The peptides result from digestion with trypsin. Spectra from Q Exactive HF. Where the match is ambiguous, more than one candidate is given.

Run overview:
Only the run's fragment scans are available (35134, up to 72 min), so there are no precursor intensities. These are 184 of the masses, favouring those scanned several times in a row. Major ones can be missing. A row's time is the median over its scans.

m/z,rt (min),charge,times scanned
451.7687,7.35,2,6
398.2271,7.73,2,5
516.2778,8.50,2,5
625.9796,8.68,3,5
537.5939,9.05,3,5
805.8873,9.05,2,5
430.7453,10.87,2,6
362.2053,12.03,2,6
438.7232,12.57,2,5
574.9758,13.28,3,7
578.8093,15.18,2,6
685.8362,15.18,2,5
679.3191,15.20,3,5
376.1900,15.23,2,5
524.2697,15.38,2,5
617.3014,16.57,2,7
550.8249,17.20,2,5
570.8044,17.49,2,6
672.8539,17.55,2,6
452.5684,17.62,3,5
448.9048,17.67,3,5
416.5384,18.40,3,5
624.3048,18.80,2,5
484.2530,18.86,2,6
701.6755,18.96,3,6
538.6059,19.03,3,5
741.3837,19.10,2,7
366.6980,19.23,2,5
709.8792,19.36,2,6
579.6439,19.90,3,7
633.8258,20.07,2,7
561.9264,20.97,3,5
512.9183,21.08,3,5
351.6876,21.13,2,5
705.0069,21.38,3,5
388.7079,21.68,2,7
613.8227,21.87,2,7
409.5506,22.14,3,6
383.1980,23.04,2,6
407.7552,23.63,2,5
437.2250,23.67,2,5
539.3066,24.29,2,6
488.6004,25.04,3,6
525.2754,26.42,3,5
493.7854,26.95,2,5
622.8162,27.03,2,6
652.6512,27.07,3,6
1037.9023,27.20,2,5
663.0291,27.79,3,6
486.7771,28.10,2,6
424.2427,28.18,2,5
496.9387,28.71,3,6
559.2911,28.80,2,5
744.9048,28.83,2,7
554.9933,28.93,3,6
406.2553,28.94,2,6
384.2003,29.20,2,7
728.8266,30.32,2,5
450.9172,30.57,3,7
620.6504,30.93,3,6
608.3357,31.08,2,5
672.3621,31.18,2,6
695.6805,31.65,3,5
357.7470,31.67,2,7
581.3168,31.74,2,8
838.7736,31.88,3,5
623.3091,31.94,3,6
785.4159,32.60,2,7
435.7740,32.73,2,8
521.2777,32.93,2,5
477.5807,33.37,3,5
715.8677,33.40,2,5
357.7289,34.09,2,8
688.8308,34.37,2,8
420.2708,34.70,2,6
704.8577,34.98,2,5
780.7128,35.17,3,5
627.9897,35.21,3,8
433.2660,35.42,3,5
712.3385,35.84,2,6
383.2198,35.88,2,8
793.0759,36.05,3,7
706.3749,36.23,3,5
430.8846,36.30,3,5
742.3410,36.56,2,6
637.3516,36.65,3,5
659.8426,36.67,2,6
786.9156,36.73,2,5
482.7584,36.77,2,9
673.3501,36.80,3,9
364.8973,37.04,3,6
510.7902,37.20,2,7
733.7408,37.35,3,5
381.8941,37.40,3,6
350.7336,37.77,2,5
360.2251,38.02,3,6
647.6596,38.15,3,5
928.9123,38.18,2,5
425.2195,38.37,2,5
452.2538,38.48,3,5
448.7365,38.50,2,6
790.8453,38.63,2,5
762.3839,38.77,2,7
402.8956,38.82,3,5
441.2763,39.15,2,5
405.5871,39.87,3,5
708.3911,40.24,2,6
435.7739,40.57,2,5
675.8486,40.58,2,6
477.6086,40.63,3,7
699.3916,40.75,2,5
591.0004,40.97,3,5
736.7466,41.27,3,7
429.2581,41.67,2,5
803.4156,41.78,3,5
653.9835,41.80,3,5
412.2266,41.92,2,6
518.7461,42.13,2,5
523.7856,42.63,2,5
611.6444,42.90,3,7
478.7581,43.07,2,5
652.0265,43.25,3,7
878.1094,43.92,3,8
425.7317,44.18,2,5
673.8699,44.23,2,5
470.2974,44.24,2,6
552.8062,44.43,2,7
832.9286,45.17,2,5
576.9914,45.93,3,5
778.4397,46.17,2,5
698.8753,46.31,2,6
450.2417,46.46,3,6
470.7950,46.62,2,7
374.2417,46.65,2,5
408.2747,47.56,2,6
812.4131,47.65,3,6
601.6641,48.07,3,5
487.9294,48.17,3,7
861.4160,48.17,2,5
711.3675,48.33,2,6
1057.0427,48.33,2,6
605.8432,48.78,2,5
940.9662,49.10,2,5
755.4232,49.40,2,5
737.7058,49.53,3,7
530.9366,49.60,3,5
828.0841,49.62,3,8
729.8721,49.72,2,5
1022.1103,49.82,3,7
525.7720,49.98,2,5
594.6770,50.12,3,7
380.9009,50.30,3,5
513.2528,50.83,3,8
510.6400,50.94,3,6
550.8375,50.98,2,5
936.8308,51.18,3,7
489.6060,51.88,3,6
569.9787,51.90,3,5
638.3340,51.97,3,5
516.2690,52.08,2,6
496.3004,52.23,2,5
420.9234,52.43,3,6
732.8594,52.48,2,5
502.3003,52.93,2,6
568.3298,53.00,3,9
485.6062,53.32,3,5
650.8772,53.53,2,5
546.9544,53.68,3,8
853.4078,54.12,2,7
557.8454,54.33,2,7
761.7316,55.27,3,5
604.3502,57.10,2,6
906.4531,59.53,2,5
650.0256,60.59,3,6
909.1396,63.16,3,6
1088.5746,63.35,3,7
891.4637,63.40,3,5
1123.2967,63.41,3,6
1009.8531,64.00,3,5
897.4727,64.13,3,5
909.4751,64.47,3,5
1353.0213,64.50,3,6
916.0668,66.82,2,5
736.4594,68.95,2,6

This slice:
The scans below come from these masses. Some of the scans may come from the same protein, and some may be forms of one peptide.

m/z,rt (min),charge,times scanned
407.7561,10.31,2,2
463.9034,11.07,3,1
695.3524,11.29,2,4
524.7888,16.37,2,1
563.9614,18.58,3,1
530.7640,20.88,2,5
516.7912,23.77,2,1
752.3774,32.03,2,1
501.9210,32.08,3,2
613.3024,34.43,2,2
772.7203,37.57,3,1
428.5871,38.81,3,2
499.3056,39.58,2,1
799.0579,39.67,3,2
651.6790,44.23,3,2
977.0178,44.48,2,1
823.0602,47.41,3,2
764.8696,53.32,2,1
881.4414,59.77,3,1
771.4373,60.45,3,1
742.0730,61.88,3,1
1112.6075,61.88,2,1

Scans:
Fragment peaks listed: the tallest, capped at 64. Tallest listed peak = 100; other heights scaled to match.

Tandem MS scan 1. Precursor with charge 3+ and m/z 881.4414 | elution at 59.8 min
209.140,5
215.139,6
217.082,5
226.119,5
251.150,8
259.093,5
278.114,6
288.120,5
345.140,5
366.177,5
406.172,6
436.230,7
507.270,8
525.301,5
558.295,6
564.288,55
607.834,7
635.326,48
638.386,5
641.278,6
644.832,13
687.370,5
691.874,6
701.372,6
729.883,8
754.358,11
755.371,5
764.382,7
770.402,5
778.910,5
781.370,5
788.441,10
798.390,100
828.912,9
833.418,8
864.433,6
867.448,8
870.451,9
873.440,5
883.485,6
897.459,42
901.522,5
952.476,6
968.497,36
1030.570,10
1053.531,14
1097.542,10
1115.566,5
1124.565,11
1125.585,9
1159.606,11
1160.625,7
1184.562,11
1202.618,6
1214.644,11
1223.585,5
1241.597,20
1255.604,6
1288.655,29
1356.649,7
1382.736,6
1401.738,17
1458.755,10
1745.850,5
Hits:
1. YNQLLRIEEELGSEAVYAGANFR | very high
Interpreted peaks: y3 436.230; y4 507.270; y5 564.288; y6 635.326; y7 798.390; y8 897.459; y9 968.497; y10 1097.542; y11 1184.562; y12 1241.597; b2 278.114; b3 406.172; b6 788.441; b7 901.522; b8 1030.570; b9 1159.606; b10 1288.655; b10++ 644.832; b11 1401.738; b11++ 701.372; b12 1458.755; b12++ 729.883; b15++ 873.440; y7-NH3 781.370; y12-H2O 1223.585; y19-H2O++ 1053.531; b14-H2O++ 828.912; b15-H2O++ 864.433; internal-SE 217.082; internal-EE 259.093; internal-SEA 288.120; internal-GSEA 345.140

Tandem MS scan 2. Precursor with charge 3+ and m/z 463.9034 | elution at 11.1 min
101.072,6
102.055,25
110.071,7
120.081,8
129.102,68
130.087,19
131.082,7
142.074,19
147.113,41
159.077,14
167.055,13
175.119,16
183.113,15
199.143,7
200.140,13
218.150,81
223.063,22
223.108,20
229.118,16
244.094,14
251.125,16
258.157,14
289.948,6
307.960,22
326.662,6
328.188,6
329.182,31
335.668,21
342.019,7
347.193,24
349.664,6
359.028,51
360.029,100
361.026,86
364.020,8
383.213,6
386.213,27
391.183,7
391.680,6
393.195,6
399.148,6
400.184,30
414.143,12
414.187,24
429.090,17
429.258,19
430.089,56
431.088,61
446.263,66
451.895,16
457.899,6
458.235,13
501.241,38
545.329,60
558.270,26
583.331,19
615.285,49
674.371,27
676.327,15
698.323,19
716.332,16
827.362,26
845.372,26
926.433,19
Hits:
1. RTQDGGTEVVEAK | very high
Interpreted peaks: y1 147.113; y2 218.150; y3 347.193; y4 446.263; y5 545.329; y6 674.371; b2 258.157; b3 386.213; b4 501.241; b4++ 251.125; b6 615.285; b7 716.332; b8 845.372; y1-H2O 129.102; y1-NH3 130.087; y2-H2O 200.140; y3-H2O 329.182; b7-H2O 698.323; b7-H2O++ 349.664; b8-H2O 827.362; b8-H2O++ 414.187; b9-H2O 926.433; precursor-H2O+++ 457.899; internal-GT-CO 131.082; internal-GT 159.077; internal-VV 199.143; internal-EV 229.118; internal-QD 244.094; internal-EVV 328.188; imm(Q) 101.072; imm(E) 102.055

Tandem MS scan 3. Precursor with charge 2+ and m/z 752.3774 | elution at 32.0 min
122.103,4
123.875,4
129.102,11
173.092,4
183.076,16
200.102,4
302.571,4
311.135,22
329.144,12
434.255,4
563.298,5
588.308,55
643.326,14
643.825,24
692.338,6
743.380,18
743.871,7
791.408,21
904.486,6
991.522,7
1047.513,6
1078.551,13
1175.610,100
Hits: unknown

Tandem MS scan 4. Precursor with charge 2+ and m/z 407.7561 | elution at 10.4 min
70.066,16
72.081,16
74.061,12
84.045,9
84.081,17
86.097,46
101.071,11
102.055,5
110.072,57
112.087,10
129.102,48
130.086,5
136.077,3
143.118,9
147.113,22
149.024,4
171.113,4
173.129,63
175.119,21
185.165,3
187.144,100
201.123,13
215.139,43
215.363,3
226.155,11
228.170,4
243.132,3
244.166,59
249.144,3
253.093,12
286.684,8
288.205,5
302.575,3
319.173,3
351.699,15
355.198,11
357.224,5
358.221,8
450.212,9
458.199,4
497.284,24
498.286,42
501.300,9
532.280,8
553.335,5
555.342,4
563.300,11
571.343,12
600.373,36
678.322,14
Hits:
1. TK(+14.02)LVDPK | low
2. TKIVD(+14.02)PK | very low
Interpreted peaks under the best match: y1 147.113; y6++ 357.224; b2 244.166; b5 571.343; y1-H2O 129.102; y1-NH3 130.086; b2-H2O 226.155; b5-H2O 553.335; a1 74.061; imm(P) 70.066; imm(V) 72.081; imm(K-NH3) 84.081; imm(L/I) 86.097

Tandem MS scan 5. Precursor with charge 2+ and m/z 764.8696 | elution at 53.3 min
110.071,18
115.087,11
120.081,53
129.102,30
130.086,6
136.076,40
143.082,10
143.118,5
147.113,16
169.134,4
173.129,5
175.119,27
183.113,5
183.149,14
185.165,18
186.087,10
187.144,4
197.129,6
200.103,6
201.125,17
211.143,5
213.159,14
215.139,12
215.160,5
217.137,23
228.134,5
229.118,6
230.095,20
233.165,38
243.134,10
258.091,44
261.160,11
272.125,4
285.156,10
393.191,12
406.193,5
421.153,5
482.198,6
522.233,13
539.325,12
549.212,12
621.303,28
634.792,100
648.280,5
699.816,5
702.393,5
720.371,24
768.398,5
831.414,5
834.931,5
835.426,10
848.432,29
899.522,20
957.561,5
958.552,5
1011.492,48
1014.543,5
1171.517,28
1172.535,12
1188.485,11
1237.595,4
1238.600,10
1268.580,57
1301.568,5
Hits:
1. FLPC(+57.02)YQVVESMR | very high
Interpreted peaks: y1 175.119; y3 393.191; y4 522.233; y5 621.303; y6 720.371; y7 848.432; y8 1011.492; y9 1171.517; y10 1268.580; y10++ 634.792; b2 261.160; a2 233.165; internal-LP-CO 183.149; internal-VE-CO 201.125; internal-LP 211.143; internal-QV 228.134; internal-VE 229.118; internal-PC(+57.02)-CO 230.095; internal-PC(+57.02) 258.091; internal-PC(+57.02)Y 421.153; internal-PC(+57.02)YQ 549.212; internal-PC(+57.02)YQV 648.280; imm(F) 120.081; imm(Y) 136.076

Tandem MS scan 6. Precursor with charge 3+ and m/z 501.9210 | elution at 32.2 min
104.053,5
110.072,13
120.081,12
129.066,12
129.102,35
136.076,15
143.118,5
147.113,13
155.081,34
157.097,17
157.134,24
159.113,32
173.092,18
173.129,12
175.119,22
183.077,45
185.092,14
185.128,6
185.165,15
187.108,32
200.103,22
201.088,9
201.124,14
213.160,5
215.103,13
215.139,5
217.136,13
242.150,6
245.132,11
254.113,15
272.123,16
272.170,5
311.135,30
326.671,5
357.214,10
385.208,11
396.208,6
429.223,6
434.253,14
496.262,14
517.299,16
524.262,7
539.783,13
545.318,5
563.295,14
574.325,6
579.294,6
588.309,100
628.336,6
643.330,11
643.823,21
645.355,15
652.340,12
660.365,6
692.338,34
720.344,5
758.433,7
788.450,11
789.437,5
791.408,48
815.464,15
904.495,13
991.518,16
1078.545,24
Hits: no confident match

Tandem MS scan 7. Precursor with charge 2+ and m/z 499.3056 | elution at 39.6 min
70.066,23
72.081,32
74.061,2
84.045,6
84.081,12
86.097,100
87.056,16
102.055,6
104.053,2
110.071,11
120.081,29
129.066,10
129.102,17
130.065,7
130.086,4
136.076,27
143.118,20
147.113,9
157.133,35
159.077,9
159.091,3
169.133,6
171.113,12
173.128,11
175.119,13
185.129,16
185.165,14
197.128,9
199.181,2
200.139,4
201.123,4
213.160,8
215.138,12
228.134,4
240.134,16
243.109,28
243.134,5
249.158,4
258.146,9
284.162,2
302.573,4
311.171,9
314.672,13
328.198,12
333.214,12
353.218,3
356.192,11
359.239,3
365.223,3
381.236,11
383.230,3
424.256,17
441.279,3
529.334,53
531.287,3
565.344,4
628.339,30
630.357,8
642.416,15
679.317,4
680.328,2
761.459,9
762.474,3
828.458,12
Hits:
1. AGNLIPVSVK | very high
Interpreted peaks: y1 147.113; y3 333.214; y5 529.334; y6 642.416; b2 129.066; b3 243.109; b4 356.192; y1-H2O 129.102; y1-NH3 130.086; a4 328.198; internal-PVS 284.162; internal-PVSV 383.230; imm(P) 70.066; imm(V) 72.081; imm(K-NH3) 84.081; imm(L/I) 86.097; imm(N) 87.056

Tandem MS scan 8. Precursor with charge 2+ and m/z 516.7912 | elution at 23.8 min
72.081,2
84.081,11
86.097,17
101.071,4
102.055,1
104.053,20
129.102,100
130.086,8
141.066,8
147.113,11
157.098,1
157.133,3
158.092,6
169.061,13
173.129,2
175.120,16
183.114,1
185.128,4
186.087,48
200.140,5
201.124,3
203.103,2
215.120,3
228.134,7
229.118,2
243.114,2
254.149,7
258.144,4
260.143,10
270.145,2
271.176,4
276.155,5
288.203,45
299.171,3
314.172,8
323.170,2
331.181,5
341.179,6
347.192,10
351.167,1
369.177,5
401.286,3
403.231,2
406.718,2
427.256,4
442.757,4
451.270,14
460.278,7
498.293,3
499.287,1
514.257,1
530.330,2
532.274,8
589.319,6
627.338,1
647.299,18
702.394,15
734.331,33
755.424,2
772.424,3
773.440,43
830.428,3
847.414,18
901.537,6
Hits:
1. MKALEIAEK | very high
Interpreted peaks: y1 147.113; y2 276.155; y3 347.192; y4 460.278; y5 589.319; y6 702.394; y7 773.440; y8 901.537; y8++ 451.270; b2 260.143; b3 331.181; y1-H2O 129.102; y1-NH3 130.086; y2-H2O 258.144; y7-H2O 755.424; y8-NH3++ 442.757; b2-NH3 243.114; internal-ALE 314.172; internal-ALEI 427.256; imm(K-NH3) 84.081; imm(L/I) 86.097; imm(E) 102.055; imm(M) 104.053

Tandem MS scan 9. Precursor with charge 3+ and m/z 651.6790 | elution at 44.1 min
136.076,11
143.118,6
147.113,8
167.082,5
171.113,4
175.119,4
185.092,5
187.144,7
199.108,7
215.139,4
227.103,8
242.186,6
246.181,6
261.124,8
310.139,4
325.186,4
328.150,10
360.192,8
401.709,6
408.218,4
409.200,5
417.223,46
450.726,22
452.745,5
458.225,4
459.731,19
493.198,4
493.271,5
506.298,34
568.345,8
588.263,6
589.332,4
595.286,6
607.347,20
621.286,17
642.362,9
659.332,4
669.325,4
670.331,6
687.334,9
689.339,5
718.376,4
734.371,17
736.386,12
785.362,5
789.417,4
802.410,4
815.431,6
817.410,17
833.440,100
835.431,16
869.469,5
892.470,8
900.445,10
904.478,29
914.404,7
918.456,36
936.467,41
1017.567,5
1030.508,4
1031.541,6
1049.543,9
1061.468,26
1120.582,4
Hits:
1. KAEEYLTTIAPETPYVK | very high
Interpreted peaks: y1 147.113; y2 246.181; y4 506.298; y5 607.347; y6 736.386; y7 833.440; y7++ 417.223; y8 904.478; y8++ 452.745; y9 1017.567; b4 458.225; b5 621.286; b6 734.371; b8 936.467; b9 1049.543; b10 1120.582; y5-H2O 589.332; y6-H2O 718.376; y7-H2O 815.431; y7-H2O++ 408.218; b7-H2O 817.410; b8-H2O 918.456; b8-H2O++ 459.731; b9-H2O 1031.541; internal-TP-CO 171.113; internal-LT-CO 187.144; internal-TP 199.108; internal-LT 215.139; internal-PE 227.103; internal-PY 261.124; internal-PET-H2O 310.139; internal-PET 328.150; internal-PYV 360.192; internal-PETPY 588.263; internal-PETPYV 687.334; imm(Y) 136.076

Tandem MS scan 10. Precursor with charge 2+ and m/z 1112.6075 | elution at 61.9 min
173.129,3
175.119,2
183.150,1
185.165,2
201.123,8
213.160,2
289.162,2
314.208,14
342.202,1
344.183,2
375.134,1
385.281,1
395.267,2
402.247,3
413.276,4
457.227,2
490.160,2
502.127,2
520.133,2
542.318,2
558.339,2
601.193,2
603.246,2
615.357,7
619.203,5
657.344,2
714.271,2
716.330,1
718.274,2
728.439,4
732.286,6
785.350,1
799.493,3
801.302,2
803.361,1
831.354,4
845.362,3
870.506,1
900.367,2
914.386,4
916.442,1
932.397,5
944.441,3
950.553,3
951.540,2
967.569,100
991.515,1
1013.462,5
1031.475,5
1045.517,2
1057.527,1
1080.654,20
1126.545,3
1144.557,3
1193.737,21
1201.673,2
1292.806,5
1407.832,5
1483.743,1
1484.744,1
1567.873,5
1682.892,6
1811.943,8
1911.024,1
Hits:
1. SILVEDC(+57.02)DIVLPAALGGVINR | moderate
Interpreted peaks: y1 175.119; y2 289.162; y3 402.247; y5 558.339; y6 615.357; y7 728.439; y10 967.569; y11 1080.654; y13 1292.806; y14 1407.832; y15 1567.873; y16 1682.892; y17 1811.943; b2 201.123; b3 314.208; b4 413.276; b5 542.318; b6 657.344; b8 932.397; b10 1144.557; b4-H2O 395.267; b8-H2O 914.386; b10-H2O 1126.545; a2 173.129; a4 385.281; internal-LV-CO 185.165; internal-LV 213.160; internal-LVE 342.202; internal-LVED 457.227; internal-EDC(+57.02)D 520.133

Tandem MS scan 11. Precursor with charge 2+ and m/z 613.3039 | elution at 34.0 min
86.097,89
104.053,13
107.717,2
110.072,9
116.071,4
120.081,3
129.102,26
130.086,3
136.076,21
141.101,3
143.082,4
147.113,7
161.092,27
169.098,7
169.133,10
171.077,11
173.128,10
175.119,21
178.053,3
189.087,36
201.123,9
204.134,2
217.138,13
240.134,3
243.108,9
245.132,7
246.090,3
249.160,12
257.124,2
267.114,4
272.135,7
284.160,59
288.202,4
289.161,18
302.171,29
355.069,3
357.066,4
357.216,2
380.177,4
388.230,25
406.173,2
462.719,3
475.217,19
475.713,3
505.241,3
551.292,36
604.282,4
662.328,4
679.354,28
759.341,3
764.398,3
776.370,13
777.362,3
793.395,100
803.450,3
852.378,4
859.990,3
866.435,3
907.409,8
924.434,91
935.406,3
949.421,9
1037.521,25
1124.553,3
Hits:
1. TSLM(+15.99)NQFVNR | very high
Interpreted peaks: y1 175.119; y2 289.161; y3 388.230; y7 924.434; y7++ 462.719; y8 1037.521; y9 1124.553; b2 189.087; b3 302.171; y2-NH3 272.135; y7-NH3 907.409; b2-H2O 171.077; b3-H2O 284.160; a2 161.092; internal-SL-CO 173.128; internal-SL 201.123; internal-NQ 243.108; imm(L/I) 86.097; imm(M) 104.053; imm(F) 120.081

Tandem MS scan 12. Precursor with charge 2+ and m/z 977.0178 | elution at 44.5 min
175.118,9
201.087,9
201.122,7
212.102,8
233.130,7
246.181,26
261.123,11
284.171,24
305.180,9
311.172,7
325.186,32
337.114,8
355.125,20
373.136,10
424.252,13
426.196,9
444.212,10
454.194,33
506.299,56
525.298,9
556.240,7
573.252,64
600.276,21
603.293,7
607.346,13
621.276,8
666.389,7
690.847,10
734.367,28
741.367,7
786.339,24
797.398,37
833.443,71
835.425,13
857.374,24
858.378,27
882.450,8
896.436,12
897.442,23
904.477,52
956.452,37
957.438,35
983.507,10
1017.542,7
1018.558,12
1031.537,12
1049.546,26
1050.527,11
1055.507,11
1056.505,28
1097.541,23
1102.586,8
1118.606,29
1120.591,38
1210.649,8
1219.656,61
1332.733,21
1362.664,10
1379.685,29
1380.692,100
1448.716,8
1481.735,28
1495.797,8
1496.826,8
The same neutral mass as scan 9, in a different charge state and at about the same time. Shared peaks include that scan's b6, b9, b10, y2, y4, y5, y7 and y8.
Hits:
1. KAEEYLTTIAPETPYVK | very high
Interpreted peaks: y2 246.181; y4 506.299; y5 607.346; y7 833.443; y8 904.477; y9 1017.542; y10 1118.606; y11 1219.656; y12 1332.733; y13 1495.797; b5 621.276; b6 734.367; b7 835.425; b9 1049.546; b10 1120.591; b3-H2O 311.172; b9-H2O 1031.537; b10-H2O 1102.586

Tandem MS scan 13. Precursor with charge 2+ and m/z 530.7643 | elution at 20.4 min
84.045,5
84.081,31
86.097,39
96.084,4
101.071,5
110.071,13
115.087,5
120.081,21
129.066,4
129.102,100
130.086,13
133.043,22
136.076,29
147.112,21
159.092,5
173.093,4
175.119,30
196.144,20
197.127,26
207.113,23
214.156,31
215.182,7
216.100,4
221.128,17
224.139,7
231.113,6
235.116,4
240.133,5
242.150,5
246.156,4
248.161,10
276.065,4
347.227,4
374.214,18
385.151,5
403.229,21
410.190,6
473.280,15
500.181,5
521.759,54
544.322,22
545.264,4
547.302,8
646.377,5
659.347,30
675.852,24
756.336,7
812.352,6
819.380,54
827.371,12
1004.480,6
Hits:
1. QIC(+57.02)DAVQAR | very high
Interpreted peaks: y1 175.119; y2 246.156; y3 374.214; y4 473.280; y5 544.322; y6 659.347; y7 819.380; y7++ 410.190; b2 242.150; b2-H2O 224.139; b3-NH3 385.151; b4-NH3 500.181; a1 101.071; a2 214.156; precursor-H2O++ 521.759; imm(Q-NH3) 84.045; imm(L/I) 86.097; imm(C(cam)) 133.043

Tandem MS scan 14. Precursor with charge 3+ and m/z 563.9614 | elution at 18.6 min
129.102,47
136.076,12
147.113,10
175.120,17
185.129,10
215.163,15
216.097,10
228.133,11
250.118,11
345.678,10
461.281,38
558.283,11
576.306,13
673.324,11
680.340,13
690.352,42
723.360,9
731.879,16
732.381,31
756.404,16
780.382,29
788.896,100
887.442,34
Hits:
1. INTDRGVMLNDGKTR | very high
Interpreted peaks: y1 175.120; y4 461.281; y5 576.306; y6 690.352; y6++ 345.678; y13++ 731.879; y14++ 788.896; b2 228.133; b7 756.404; b8 887.442; y6-NH3 673.324; y13-NH3++ 723.360; y14-NH3++ 780.382; precursor-NH3+++ 558.283; internal-NT 216.097

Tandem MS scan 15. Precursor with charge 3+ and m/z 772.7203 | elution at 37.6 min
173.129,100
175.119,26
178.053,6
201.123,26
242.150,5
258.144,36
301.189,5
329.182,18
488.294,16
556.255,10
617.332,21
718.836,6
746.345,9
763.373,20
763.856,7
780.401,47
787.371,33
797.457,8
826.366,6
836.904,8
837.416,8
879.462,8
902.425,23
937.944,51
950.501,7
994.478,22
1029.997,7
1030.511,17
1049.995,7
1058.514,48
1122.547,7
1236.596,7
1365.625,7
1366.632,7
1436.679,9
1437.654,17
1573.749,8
Hits:
1. SLGALAMVH(+15.99)AENGDAVFEGQKR | moderate
2. SLGALAM(+15.99)VHAENGDAVFEGQKR | very low
Positional isomers that this scan does not fully resolve.
Interpreted peaks under the best match: y1 175.119; y4 488.294; y5 617.332; y14++ 787.371; y15++ 836.904; y16++ 902.425; y17++ 937.944; y18++ 994.478; y19++ 1029.997; y20++ 1058.514; b2 201.123; b3 258.144; b4 329.182; y20-NH3++ 1049.995; a2 173.129; a4 301.189; internal-LGA 242.150

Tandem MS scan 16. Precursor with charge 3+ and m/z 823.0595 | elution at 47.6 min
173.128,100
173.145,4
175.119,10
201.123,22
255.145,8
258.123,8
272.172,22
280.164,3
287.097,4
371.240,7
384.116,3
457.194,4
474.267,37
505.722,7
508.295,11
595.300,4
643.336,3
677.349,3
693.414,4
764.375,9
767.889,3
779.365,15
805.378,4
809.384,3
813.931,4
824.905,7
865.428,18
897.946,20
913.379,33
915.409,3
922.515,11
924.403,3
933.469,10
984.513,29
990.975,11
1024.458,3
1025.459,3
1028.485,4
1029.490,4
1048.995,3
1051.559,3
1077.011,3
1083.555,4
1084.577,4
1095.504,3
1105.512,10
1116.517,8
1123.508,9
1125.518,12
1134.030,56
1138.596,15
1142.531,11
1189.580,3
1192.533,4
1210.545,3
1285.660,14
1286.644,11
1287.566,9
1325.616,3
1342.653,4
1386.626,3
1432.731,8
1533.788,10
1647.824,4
Hits:
1. TVGGGDDAFNTFFSETGAGKHVPR | very high
Interpreted peaks: y1 175.119; y2 272.172; y3 371.240; y4 508.295; y6 693.414; y9 922.515; y10 1051.559; y11 1138.596; y12 1285.660; y12++ 643.336; y13 1432.731; y14 1533.788; y15 1647.824; y16++ 897.946; y17++ 933.469; y18++ 990.975; y20++ 1077.011; y21++ 1105.512; y22++ 1134.030; b2 201.123; y2-NH3 255.145; y22-NH3++ 1125.518; a2 173.128; internal-GGGD 287.097

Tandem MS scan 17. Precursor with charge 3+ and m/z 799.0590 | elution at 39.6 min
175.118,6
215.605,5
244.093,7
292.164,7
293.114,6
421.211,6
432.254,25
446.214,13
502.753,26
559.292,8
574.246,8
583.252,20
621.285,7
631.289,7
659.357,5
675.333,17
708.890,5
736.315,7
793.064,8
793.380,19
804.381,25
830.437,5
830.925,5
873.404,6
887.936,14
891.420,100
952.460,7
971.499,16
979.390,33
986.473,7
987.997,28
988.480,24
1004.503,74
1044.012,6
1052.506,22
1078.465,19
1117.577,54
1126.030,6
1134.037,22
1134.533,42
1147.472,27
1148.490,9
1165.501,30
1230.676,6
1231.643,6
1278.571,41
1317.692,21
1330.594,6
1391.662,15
Hits:
1. KYEAEDQDVSLLLSEQDREK | very high
Interpreted peaks: y3 432.254; y5 675.333; y6 804.381; y7 891.420; y7++ 446.214; y8 1004.503; y8++ 502.753; y9 1117.577; y9++ 559.292; y10 1230.676; y11 1317.692; y11++ 659.357; y12++ 708.890; y14++ 830.437; y15++ 887.936; y16++ 952.460; y17++ 987.997; y18++ 1052.506; y19++ 1134.037; b2 292.164; b3 421.211; b5 621.285; b6 736.315; b8 979.390; b9 1078.465; b10 1165.501; b10++ 583.252; b11 1278.571; b12 1391.662; y7-H2O 873.404; y8-H2O 986.473; y18-NH3++ 1044.012; b10-H2O 1147.472; b10-NH3 1148.490; b10-H2O++ 574.246; b11-NH3++ 631.289; precursor-H2O+++ 793.064; precursor-NH3+++ 793.380; internal-DQ 244.093; internal-YE 293.114; y19++ 13C 1134.533

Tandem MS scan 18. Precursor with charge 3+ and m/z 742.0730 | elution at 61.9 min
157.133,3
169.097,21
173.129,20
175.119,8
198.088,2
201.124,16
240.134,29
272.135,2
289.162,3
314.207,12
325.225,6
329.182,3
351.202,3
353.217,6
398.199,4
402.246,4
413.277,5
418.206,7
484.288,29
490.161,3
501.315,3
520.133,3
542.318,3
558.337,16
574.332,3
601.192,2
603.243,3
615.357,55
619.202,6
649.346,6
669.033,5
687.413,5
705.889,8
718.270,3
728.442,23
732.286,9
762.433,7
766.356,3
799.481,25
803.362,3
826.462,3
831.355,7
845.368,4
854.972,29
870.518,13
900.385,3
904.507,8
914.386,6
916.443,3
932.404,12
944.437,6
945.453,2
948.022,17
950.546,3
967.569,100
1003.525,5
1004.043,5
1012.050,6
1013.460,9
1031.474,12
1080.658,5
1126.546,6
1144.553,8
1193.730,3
Hits:
1. SILVEDC(+57.02)DILVPAALGGVINR | low
2. SILVEDC(+57.02)DIVLPAALGGVINR | low
The peaks leave doubt about the order of one residue pair.
Interpreted peaks under the best match: y1 175.119; y2 289.162; y3 402.246; y4 501.315; y5 558.337; y6 615.357; y7 728.442; y8 799.481; y9 870.518; y10 967.569; y10++ 484.288; b2 201.124; b3 314.207; b4 413.277; b5 542.318; b8 932.404; y2-NH3 272.135; y10-NH3 950.546; b8-H2O 914.386; a2 173.129; internal-PA 169.097; internal-PAA 240.134; internal-PAAL 353.217; internal-EDC(+57.02)D 520.133

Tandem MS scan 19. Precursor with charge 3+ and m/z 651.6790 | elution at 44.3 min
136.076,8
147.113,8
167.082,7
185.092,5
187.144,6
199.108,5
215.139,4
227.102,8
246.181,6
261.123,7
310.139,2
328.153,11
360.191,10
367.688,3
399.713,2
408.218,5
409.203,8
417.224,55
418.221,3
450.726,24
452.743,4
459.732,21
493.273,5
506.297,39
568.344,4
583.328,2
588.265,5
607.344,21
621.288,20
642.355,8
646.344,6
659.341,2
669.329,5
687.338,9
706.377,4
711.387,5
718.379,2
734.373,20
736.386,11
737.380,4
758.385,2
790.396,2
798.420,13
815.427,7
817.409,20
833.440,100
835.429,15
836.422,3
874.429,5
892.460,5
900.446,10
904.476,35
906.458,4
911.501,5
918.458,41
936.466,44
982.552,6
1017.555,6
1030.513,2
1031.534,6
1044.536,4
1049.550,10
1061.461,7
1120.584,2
Same precursor as scan 9 and at about the same time. The peaks in common include that scan's y4, y5, y6, y7, y7++, y8, y8++ and y9.
Hits:
1. KAEEYLTTIAPETPYVK | very high
Interpreted peaks: y1 147.113; y2 246.181; y4 506.297; y5 607.344; y6 736.386; y7 833.440; y7++ 417.224; y8 904.476; y8++ 452.743; y9 1017.555; b5 621.288; b6 734.373; b6++ 367.688; b8 936.466; b9 1049.550; b10 1120.584; y6-H2O 718.379; y7-H2O 815.427; y7-H2O++ 408.218; b7-H2O 817.409; b8-H2O 918.458; b8-H2O++ 459.732; b9-H2O 1031.534; a6 706.377; internal-LT-CO 187.144; internal-TP 199.108; internal-LT 215.139; internal-PE 227.102; internal-PY 261.123; internal-PET-H2O 310.139; internal-PET 328.153; internal-PYV 360.191; internal-PETPY 588.265; internal-PETPYV 687.338; imm(Y) 136.076

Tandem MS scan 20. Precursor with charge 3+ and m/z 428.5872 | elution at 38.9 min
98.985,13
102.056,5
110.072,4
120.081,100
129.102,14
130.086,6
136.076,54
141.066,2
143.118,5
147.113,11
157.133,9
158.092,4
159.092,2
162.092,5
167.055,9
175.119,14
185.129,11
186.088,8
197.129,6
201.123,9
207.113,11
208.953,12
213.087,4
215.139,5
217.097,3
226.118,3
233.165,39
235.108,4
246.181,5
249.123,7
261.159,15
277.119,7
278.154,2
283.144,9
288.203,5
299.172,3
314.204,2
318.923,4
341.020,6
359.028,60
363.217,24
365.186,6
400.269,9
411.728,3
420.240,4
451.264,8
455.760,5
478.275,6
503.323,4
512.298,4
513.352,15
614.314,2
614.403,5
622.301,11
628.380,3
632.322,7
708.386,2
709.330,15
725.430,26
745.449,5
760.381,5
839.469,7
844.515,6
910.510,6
Hits:
1. LFLANPDLPKR | very high
Interpreted peaks: y1 175.119; y3 400.269; y4 513.352; y5 628.380; y6 725.430; y6++ 363.217; y7 839.469; y7++ 420.240; y8 910.510; y8++ 455.760; y9++ 512.298; b2 261.159; y1-NH3 158.092; y7-NH3++ 411.728; a2 233.165; internal-LA-CO 157.133; internal-LA 185.129; internal-AN 186.088; internal-PD 213.087; internal-LAN 299.172; imm(F) 120.081

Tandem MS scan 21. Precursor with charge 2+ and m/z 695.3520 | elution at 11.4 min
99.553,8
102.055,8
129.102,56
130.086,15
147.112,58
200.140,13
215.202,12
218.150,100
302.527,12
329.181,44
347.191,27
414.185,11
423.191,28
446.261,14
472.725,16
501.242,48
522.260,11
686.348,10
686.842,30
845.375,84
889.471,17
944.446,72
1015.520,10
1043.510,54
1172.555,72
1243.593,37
The same neutral mass as scan 2, at another charge and at about the same time. The peaks in common include scan 2's b4, b8, y1, y2, y3 and y4.
Hits:
1. RTQDGGTEVVEAK | very high
Interpreted peaks: y1 147.112; y2 218.150; y3 347.191; y4 446.261; y9 889.471; b4 501.242; b8 845.375; b8++ 423.191; b9 944.446; b9++ 472.725; b10 1043.510; b10++ 522.260; b11 1172.555; b12 1243.593; y1-H2O 129.102; y1-NH3 130.086; y2-H2O 200.140; y3-H2O 329.181; b8-H2O++ 414.185; a10 1015.520; precursor-H2O++ 686.348; precursor-NH3++ 686.842; imm(E) 102.055

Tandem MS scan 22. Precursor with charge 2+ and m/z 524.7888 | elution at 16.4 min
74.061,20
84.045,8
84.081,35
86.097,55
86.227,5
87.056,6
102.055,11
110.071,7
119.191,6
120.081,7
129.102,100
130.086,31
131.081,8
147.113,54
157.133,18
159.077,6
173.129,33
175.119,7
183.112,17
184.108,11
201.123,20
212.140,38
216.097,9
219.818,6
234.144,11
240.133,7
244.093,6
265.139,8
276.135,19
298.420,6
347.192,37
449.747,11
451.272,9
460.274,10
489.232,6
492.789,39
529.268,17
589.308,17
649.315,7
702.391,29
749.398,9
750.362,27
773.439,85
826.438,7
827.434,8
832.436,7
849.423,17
Compared with scan 8, this peptide measures about 16.00 Da heavier. Recurring here: scan 8's y1, y3, y4, y7 and y8++. Moved by the same mass: that scan's b2 to 276.135.
Hits:
1. M(+15.99)KALEIAEK | very high
Interpreted peaks: y1 147.113; y3 347.192; y4 460.274; y7 773.439; y8++ 451.272; b2 276.135; b5 589.308; b6 702.391; y1-H2O 129.102; y1-NH3 130.086; b2-CH4SO 212.140; precursor-CH4SO++ 492.789; imm(E-H2O) 84.045; imm(K-NH3) 84.081; imm(L/I) 86.097; imm(E) 102.055

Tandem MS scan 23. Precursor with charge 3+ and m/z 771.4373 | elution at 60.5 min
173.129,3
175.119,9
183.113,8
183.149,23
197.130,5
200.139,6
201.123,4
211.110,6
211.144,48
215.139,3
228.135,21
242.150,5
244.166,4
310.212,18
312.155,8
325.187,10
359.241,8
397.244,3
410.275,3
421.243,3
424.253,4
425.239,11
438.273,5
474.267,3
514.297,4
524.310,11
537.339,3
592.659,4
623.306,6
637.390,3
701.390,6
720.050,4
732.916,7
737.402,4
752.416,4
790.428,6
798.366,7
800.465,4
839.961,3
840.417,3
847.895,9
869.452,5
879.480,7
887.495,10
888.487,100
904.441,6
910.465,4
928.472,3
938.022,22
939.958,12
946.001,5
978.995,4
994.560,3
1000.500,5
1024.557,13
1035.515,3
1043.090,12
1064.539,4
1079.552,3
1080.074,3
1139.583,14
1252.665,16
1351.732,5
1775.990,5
Hits: none found

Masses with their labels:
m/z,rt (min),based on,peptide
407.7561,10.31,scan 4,TK(+14.02)LVDPK (uncertain)
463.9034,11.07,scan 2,RTQDGGTEVVEAK
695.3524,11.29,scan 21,RTQDGGTEVVEAK
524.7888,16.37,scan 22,M(+15.99)KALEIAEK
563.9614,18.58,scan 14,INTDRGVMLNDGKTR
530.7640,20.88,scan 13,QIC(+57.02)DAVQAR
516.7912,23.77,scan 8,MKALEIAEK
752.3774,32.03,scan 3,not assigned
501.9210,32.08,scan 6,not assigned
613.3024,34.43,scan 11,TSLM(+15.99)NQFVNR
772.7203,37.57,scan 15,SLGALAMVH(+15.99)AENGDAVFEGQKR (site uncertain)
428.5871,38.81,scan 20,LFLANPDLPKR
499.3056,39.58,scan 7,AGNLIPVSVK
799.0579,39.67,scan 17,KYEAEDQDVSLLLSEQDREK
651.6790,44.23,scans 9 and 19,KAEEYLTTIAPETPYVK
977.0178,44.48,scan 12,KAEEYLTTIAPETPYVK
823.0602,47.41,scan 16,TVGGGDDAFNTFFSETGAGKHVPR
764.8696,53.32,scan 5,FLPC(+57.02)YQVVESMR
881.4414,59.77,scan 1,YNQLLRIEEELGSEAVYAGANFR
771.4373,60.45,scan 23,not assigned
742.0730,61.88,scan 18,SILVEDC(+57.02)DILVPAALGGVINR (uncertain)
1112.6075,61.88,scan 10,SILVEDC(+57.02)DIVLPAALGGVINR (uncertain)